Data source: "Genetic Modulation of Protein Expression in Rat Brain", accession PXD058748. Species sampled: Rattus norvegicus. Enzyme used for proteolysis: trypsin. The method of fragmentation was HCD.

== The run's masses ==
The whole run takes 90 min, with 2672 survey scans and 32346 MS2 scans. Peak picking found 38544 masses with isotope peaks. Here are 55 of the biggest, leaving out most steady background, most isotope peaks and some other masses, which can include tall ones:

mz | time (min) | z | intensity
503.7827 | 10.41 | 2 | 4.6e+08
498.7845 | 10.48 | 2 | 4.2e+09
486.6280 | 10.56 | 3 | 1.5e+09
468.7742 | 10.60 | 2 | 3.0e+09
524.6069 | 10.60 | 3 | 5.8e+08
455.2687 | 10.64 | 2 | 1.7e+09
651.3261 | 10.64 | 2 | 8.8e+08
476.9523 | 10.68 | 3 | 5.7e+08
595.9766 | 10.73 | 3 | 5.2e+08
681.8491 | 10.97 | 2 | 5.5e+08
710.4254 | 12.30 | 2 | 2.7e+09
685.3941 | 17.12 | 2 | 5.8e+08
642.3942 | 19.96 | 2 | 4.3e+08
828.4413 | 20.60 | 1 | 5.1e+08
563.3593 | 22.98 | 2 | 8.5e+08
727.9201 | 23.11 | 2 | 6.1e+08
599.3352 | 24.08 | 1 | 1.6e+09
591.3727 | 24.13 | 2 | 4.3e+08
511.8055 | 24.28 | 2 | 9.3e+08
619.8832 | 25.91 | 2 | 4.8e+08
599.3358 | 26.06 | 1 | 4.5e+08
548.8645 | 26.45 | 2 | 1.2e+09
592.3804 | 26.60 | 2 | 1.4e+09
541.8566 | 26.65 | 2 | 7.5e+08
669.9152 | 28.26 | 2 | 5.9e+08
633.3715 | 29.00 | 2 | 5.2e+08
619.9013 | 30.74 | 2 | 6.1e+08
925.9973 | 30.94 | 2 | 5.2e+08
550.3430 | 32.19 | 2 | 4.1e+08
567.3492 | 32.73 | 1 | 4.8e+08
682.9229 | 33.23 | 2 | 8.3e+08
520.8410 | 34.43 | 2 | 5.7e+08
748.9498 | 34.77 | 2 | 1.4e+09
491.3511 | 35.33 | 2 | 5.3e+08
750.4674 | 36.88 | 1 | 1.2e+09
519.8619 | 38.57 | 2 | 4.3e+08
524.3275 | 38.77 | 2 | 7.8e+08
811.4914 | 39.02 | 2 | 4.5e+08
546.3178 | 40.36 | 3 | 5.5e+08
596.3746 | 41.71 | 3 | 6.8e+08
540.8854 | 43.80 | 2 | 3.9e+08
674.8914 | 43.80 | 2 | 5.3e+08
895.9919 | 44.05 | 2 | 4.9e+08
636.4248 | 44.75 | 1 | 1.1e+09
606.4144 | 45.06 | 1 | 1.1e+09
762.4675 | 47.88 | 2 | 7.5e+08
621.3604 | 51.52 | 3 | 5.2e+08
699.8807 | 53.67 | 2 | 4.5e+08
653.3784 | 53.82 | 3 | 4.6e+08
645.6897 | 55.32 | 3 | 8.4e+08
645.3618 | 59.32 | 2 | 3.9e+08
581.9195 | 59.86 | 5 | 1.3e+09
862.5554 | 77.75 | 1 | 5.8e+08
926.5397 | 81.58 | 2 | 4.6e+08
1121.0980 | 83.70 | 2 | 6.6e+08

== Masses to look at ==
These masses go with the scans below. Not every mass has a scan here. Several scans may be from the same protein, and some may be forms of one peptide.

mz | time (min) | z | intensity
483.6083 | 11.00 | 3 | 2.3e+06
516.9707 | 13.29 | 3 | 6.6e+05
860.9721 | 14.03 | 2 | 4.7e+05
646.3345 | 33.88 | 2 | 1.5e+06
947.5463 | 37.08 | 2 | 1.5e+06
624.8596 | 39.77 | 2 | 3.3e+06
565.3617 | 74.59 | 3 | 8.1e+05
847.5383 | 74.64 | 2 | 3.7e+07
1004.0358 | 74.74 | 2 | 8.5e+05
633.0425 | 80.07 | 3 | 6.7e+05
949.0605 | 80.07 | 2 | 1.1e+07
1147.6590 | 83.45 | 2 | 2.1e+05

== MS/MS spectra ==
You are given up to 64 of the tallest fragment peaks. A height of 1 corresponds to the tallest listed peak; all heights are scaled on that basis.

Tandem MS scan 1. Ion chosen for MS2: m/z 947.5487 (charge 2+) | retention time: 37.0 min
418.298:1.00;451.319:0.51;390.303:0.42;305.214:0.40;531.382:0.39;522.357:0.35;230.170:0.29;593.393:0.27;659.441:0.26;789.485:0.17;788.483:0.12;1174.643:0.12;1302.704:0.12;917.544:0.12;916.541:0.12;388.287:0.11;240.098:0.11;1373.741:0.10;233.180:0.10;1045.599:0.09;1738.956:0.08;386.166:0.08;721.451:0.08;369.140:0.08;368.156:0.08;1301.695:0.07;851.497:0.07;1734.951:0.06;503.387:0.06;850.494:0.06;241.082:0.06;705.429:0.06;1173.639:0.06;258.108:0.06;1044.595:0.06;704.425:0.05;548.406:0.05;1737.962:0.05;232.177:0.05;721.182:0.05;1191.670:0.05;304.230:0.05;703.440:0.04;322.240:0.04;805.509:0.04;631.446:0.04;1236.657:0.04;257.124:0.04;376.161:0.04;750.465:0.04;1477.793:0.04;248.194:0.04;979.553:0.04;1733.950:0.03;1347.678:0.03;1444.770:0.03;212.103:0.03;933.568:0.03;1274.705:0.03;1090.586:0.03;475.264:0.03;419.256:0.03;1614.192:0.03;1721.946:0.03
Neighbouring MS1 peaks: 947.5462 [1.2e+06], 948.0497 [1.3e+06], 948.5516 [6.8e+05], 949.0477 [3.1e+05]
Best hit: [TMTpro]-LLQEQQEQAAK[TMTpro]
Reliability: almost certain, 99%
Peak assignments: 240.10 internal-QE-H2O, 257.12 internal-QQ, 258.11 internal-QE, 305.21 whole tag, 368.16 internal-QEQ-H2O, 386.17 internal-QEQ, 390.30 a1, 418.30 b1, 451.32 y1, 503.39 a2, 522.36 y2, 531.38 b2, 593.39 y3, 631.45 a3, 659.44 b3, 703.44 y4-H2O, 704.43 y4-NH3, 721.45 y4, 788.48 b4, 850.49 y5, 851.50 y5 iso1, 916.54 b5, 917.54 b5 iso1, 1044.60 b6, 1173.64 b7, 1301.70 b8

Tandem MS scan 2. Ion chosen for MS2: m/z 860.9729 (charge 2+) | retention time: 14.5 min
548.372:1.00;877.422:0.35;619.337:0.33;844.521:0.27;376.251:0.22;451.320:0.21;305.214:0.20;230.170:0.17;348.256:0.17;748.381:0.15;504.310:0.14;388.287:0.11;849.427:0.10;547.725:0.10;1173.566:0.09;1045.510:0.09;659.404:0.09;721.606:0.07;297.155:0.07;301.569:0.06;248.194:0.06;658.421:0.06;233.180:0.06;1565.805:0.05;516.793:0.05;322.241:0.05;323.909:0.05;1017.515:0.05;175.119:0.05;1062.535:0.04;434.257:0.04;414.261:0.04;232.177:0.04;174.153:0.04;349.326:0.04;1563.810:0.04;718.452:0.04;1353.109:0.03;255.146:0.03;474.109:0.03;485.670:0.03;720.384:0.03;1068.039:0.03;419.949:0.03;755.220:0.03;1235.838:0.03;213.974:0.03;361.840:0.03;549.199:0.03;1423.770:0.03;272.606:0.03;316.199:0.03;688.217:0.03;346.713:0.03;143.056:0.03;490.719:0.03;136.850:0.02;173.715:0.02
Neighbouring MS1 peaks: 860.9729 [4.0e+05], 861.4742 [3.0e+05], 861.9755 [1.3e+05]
Best hit: [TMTpro]-AQDEEPAQPK[TMTpro]
Reliability: almost certain, 99%
Peak assignments: 297.16 internal-PAQ, 305.21 whole tag, 348.26 a1, 376.25 b1, 451.32 y1, 504.31 b2, 548.37 y2, 619.34 b3, 658.42 y3-H2O, 659.40 y3-NH3, 720.38 a4, 748.38 b4, 844.52 y5, 849.43 a5, 877.42 b5, 1017.52 a7, 1045.51 b7, 1173.57 b8

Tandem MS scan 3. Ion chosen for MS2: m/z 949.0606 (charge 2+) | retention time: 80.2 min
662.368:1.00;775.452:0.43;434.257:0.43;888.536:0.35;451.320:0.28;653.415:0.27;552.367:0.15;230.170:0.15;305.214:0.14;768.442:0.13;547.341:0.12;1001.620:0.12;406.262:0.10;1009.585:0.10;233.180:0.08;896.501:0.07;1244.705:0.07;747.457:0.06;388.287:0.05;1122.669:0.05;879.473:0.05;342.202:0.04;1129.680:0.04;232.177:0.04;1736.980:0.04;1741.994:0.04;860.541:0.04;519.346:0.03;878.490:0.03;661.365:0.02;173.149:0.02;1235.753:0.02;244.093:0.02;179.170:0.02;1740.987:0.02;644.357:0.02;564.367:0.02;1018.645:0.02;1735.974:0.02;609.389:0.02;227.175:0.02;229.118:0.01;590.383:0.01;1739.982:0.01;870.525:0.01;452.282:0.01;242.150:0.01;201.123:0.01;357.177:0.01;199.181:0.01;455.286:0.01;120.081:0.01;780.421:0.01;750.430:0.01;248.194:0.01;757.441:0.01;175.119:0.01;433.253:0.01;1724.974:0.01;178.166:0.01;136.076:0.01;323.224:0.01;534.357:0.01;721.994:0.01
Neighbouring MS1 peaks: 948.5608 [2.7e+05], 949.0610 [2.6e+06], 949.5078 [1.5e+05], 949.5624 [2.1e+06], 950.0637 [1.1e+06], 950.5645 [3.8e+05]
Best hit: [TMTpro]-ELDILLQDTTK[TMTpro]
Reliability: almost certain, 99%
Peak assignments: 199.18 internal-IL-CO, 201.12 internal-LD-CO, 227.18 internal-IL, 229.12 internal-LD, 242.15 internal-LQ, 244.09 internal-QD, 305.21 whole tag, 342.20 internal-LDI, 357.18 internal-LQD, 406.26 a1, 434.26 b1, 451.32 y1, 455.29 internal-LDIL, 519.35 a2, 534.36 y2-H2O, 547.34 b2, 552.37 y2, 644.36 b3-H2O, 653.42 y3, 662.37 b3, 747.46 a4, 750.43 y4-H2O, 757.44 b4-H2O, 768.44 y4, 775.45 b4, 860.54 a5, 870.53 b5-H2O, 878.49 y5-H2O, 879.47 y5-NH3, 888.54 b5, 896.50 y5, 1001.62 b6, 1009.59 y6, 1122.67 y7, 1129.68 b7, 1235.75 y8, 1244.71 b8

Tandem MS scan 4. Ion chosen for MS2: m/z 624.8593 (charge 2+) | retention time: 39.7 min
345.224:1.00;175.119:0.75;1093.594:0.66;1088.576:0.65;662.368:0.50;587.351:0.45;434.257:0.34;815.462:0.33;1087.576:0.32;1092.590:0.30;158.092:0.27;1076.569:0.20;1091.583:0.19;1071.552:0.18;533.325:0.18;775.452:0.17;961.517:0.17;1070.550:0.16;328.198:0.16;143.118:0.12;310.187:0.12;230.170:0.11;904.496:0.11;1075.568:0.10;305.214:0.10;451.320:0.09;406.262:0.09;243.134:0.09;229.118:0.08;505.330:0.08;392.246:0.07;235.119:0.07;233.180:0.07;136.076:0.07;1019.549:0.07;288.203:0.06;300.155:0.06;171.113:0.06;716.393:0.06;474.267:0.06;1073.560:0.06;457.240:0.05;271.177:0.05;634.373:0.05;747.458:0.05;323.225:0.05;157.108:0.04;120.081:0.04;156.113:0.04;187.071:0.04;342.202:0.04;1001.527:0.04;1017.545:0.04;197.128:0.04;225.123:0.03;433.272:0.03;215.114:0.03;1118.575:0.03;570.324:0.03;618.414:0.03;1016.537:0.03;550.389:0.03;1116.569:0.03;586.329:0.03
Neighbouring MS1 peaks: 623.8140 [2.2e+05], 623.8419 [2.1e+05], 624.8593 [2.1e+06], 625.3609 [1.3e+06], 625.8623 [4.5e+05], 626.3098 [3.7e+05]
Best hit: [TMTpro]-EVELEGIR
Reliability: almost certain, 99%
Peak assignments: 143.12 internal-GI-CO, 157.11 y1-H2O, 158.09 y1-NH3, 171.11 internal-GI, 175.12 y1, 187.07 internal-EG, 225.12 internal-EL-H2O, 229.12 internal-VE, 243.13 internal-EL, 271.18 y2-NH3, 288.20 y2, 300.16 internal-LEG, 305.21 whole tag, 328.20 y3-NH3, 342.20 internal-VEL, 345.22 y3, 406.26 a1, 434.26 b1, 457.24 y4-NH3, 474.27 y4, 505.33 a2, 533.33 b2, 570.32 y5-NH3, 587.35 y5, 634.37 a3, 662.37 b3, 716.39 y6, 747.46 a4, 775.45 b4, 815.46 y7, 904.50 b5, 961.52 b6

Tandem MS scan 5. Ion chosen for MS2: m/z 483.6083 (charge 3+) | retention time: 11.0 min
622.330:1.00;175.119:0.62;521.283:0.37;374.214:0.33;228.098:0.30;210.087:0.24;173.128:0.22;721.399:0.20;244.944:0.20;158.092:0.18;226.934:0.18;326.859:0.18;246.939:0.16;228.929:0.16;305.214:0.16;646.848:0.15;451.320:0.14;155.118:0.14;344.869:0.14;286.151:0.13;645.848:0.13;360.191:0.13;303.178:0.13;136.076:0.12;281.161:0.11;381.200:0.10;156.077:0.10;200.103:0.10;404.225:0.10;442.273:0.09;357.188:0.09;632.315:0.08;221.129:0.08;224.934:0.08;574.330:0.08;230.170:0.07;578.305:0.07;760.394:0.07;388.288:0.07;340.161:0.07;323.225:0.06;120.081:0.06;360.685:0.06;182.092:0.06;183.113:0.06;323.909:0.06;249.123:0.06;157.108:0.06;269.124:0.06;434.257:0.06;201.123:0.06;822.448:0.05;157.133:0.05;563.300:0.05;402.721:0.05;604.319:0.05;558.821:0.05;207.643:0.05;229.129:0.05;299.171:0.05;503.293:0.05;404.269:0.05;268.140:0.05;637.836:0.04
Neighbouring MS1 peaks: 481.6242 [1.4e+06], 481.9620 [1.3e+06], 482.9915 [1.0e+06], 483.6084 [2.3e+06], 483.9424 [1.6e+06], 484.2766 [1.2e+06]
Best hit: [TMTpro]-VREGEAVASAR
Reliability: highly likely, 90%
Peak assignments: 157.11 y1-H2O, 158.09 y1-NH3, 175.12 y1, 229.13 y2-NH3, 305.21 whole tag, 404.23 y4, 503.29 y5, 558.82 b8²⁺, 574.33 y6, 760.39 y8

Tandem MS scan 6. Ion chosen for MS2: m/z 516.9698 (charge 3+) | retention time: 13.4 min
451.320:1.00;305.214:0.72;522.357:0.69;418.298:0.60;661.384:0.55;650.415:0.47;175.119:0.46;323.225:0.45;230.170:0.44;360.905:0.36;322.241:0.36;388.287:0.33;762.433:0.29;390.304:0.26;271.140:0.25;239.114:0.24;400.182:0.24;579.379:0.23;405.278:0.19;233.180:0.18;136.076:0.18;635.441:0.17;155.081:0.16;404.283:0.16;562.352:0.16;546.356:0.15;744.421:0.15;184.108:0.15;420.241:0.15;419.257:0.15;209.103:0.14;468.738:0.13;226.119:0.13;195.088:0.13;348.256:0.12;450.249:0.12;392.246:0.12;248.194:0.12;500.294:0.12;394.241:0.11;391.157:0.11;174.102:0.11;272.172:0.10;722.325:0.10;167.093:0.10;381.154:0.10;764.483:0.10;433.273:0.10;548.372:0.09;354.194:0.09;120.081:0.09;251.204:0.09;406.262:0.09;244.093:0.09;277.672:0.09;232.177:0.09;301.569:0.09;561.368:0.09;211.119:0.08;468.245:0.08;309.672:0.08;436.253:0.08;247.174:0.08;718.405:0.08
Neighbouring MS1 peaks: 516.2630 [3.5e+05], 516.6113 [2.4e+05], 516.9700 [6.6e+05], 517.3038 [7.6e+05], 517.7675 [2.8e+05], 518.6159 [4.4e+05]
Best hit: [TMTpro]-LQDTHAQK[TMTpro]
Reliability: almost certain, 99%
Peak assignments: 305.21 whole tag, 390.30 a1, 394.24 y4²⁺, 418.30 b1, 436.25 y5-NH3²⁺, 450.25 b5²⁺, 451.32 y1, 546.36 b2, 561.37 y2-H2O, 562.35 y2-NH3, 579.38 y2, 650.42 y3, 661.38 b3, 744.42 b4-H2O, 762.43 b4

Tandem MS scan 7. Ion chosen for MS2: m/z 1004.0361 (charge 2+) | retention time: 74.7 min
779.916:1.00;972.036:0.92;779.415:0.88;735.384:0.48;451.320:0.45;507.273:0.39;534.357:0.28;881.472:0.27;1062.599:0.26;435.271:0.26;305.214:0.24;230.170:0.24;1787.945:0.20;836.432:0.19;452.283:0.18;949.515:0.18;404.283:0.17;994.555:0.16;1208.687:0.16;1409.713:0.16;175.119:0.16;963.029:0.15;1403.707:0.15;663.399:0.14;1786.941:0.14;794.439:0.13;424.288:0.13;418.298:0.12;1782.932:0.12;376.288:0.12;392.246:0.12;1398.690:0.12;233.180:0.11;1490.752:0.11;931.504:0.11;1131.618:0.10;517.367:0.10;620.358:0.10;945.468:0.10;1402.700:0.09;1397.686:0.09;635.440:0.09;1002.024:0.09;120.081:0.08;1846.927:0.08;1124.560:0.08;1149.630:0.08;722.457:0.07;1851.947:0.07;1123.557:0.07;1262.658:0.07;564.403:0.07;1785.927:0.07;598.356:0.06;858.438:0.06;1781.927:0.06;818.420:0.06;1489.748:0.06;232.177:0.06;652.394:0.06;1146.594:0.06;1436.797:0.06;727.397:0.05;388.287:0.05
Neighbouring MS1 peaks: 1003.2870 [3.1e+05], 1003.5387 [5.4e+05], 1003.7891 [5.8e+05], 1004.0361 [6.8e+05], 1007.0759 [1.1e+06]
Best hit: [TMTpro]-SDLDTLLSMEM[Oxidation]K[TMTpro]
Reliability: almost certain, 99%
Peak assignments: 305.21 whole tag, 392.25 b1, 451.32 y1, 507.27 b2, 534.36 y2-CH4SO, 598.36 y2, 620.36 b3, 663.40 y3-CH4SO, 727.40 y3, 735.38 b4, 794.44 y4-CH4SO, 818.42 b5-H2O, 836.43 b5, 858.44 y4, 881.47 y5-CH4SO, 931.50 b6-H2O, 945.47 y5, 949.52 b6, 972.04 precursor-CH4SO²⁺, 994.56 y6-CH4SO, 1062.60 b7, 1131.62 b8-H2O, 1149.63 b8, 1208.69 y8-CH4SO, 1262.66 b9-H2O, 1409.71 b10, 1436.80 y10-CH4SO

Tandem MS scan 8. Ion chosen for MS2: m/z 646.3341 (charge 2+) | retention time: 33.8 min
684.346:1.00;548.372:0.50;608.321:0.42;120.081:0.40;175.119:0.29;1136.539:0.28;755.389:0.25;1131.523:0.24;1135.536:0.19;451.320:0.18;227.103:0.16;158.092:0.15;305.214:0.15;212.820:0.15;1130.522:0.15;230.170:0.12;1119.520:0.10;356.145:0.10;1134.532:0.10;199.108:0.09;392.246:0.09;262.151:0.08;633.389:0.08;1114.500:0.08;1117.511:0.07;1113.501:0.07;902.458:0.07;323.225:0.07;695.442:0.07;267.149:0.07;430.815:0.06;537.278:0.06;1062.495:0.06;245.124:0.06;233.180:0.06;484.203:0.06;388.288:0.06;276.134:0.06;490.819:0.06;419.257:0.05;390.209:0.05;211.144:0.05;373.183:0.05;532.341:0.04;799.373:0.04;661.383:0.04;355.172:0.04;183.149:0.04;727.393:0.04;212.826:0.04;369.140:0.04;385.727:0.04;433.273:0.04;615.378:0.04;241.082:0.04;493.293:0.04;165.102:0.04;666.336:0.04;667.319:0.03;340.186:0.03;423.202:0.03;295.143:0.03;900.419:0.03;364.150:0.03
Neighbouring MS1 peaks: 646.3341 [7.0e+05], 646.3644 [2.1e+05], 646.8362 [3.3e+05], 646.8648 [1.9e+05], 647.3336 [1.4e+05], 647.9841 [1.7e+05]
Best hit: [TMTpro]-STDFFQSR
Reliability: almost certain, 99%
Peak assignments: 120.08 immonium F, 158.09 y1-NH3, 175.12 y1, 245.12 y2-NH3, 262.15 y2, 267.15 internal-FF-CO, 276.13 internal-FQ, 295.14 internal-FF, 305.21 whole tag, 364.15 internal-TDF, 373.18 y3-NH3, 390.21 y3, 392.25 b1, 423.20 internal-FFQ, 493.29 b2, 537.28 y4, 608.32 b3, 666.34 y5-H2O, 667.32 y5-NH3, 684.35 y5, 727.39 a4, 755.39 b4, 799.37 y6, 900.42 y7, 902.46 b5

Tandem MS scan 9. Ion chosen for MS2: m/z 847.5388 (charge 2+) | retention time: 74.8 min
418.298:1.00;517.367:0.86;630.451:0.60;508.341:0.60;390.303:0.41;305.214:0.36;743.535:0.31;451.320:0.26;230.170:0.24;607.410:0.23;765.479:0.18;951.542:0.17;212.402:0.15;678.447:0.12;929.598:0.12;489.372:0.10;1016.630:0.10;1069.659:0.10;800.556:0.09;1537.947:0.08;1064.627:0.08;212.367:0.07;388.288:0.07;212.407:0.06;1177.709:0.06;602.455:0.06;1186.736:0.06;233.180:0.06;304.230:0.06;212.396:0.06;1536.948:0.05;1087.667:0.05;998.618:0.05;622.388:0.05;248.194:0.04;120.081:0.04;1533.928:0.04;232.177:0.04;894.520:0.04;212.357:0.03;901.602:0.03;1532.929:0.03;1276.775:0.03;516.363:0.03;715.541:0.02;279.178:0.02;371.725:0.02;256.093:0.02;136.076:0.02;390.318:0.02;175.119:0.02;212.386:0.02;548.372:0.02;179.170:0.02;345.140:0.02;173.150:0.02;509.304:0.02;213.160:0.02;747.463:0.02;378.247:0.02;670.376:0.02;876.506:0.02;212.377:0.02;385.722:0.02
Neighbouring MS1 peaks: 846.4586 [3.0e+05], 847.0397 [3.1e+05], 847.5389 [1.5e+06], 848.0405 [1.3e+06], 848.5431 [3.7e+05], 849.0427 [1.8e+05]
Best hit: [TMTpro]-LVLLGESAVGK[TMTpro]
Reliability: almost certain, 99%
Peak assignments: 213.16 internal-VL, 305.21 whole tag, 345.14 internal-GESA, 390.30 a1, 418.30 b1, 451.32 y1, 489.37 a2, 508.34 y2, 517.37 b2, 602.46 a3, 607.41 y3, 630.45 b3, 678.45 y4, 715.54 a4, 743.54 b4, 747.46 y5-H2O, 765.48 y5, 800.56 b5, 876.51 y6-H2O, 894.52 y6, 901.60 a6, 929.60 b6, 951.54 y7, 998.62 b7-H2O, 1016.63 b7, 1064.63 y8, 1069.66 b8-H2O, 1087.67 b8, 1177.71 y9, 1186.74 b9, 1276.78 y10

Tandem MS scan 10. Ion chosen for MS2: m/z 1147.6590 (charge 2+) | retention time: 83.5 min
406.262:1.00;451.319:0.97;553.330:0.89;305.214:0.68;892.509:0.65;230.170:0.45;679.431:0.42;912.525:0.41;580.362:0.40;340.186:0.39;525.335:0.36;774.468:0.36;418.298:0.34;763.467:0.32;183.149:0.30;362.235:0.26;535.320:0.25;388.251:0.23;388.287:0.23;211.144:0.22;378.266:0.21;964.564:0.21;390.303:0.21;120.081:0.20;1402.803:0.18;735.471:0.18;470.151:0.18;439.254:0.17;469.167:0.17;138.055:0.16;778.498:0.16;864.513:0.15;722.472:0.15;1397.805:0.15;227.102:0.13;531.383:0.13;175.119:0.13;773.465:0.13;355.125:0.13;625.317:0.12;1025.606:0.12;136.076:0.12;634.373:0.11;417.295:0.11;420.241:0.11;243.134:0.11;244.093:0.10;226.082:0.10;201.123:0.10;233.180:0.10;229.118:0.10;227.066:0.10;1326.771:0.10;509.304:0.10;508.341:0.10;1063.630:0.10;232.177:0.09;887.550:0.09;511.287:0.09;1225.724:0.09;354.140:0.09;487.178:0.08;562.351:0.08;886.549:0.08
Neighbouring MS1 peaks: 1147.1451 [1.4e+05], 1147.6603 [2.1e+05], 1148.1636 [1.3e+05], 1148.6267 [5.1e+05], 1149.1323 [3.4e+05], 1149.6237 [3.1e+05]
Best hit: [TMTpro]-TFPLEPLEVGEVVEK[TMTpro]
Reliability: almost certain, 99%
Peak assignments: 120.08 immonium F, 183.15 internal-PL-CO, 201.12 internal-EV-CO, 211.14 internal-PL, 227.10 internal-EP, 229.12 internal-EV, 243.13 internal-LE, 305.21 whole tag, 340.19 internal-PLE, 378.27 a1, 406.26 b1, 439.25 internal-PLEV, 451.32 y1, 525.34 a2, 535.32 b2-H2O, 553.33 b2, 562.35 y2-H2O, 580.36 y2, 625.32 internal-PLEVGE, 679.43 y3, 735.47 a4, 763.47 b4, 778.50 y4, 864.51 a5, 892.51 b5, 964.56 y6, 1063.63 y7, 1402.80 y10

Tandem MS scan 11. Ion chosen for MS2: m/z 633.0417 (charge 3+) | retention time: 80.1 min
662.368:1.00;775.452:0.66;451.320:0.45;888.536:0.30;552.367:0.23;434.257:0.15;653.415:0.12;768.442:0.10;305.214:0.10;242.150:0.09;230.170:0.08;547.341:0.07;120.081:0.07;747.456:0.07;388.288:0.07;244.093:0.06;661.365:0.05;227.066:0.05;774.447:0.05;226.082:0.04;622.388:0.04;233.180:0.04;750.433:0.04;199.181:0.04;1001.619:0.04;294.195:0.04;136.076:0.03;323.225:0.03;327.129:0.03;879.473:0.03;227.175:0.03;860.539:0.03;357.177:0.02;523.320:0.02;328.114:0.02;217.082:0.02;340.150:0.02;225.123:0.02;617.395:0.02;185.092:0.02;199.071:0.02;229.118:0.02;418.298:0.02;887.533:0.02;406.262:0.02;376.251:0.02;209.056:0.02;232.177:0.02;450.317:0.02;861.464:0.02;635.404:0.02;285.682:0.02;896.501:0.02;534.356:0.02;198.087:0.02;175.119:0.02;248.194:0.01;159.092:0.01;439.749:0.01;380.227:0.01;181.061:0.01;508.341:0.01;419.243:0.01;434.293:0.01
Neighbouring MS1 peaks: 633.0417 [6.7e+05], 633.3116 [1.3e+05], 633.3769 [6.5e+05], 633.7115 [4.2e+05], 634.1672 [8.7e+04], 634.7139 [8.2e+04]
The same neutral mass as scan 3, in a different charge state and at about the same time. Shared peaks include that scan's b4, b5, b6, y1, y2, y3, y4 and y5.
Best hit: [TMTpro]-ELDILLQDTTK[TMTpro]
Reliability: almost certain, 99%
Peak assignments: 199.07 internal-DT-H2O, 199.18 internal-IL-CO, 217.08 internal-DT, 227.18 internal-IL, 229.12 internal-LD, 242.15 internal-LQ, 244.09 internal-QD, 305.21 whole tag, 357.18 internal-LQD, 406.26 a1, 434.26 b1, 434.29 y1-NH3, 439.75 y5-H2O²⁺, 451.32 y1, 534.36 y2-H2O, 547.34 b2, 552.37 y2, 635.40 y3-H2O, 653.42 y3, 662.37 b3, 747.46 a4, 750.43 y4-H2O, 768.44 y4, 775.45 b4, 860.54 a5, 879.47 y5-NH3, 888.54 b5, 896.50 y5, 1001.62 b6

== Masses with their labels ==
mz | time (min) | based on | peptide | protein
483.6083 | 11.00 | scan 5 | [TMTpro]-VREGEAVASAR | Evi5l
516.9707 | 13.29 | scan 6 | [TMTpro]-LQDTHAQK[TMTpro] | Akap9
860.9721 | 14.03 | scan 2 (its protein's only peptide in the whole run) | [TMTpro]-AQDEEPAQPK[TMTpro] | Fam184b (rests on one peptide)
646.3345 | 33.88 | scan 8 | [TMTpro]-STDFFQSR | Sorl1
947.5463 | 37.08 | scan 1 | [TMTpro]-LLQEQQEQAAK[TMTpro] | Golgb1
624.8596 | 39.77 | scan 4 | [TMTpro]-EVELEGIR | Golgb1
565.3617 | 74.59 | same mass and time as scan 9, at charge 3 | [TMTpro]-LVLLGESAVGK[TMTpro] | Rab5c
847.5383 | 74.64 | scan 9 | [TMTpro]-LVLLGESAVGK[TMTpro] | Rab5c
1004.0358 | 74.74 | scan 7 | [TMTpro]-SDLDTLLSMEM[Oxidation]K[TMTpro] | Elmo2
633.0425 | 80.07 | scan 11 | [TMTpro]-ELDILLQDTTK[TMTpro] | Chmp7
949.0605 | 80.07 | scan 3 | [TMTpro]-ELDILLQDTTK[TMTpro] | Chmp7
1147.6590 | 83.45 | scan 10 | [TMTpro]-TFPLEPLEVGEVVEK[TMTpro] | Akap9

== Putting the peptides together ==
- Scans 1 and 4: 2 peptides of Golgin B1 (Golgb1, G3V6A8). These scans cover residues 404-414 and 1060-1067 of its 3228 residues.
- Scans 6 and 10: 2 peptides of A-kinase anchoring protein 9 (Akap9, A0A0G2K548). These scans cover residues 482-489 and 897-911 of its 3847 residues.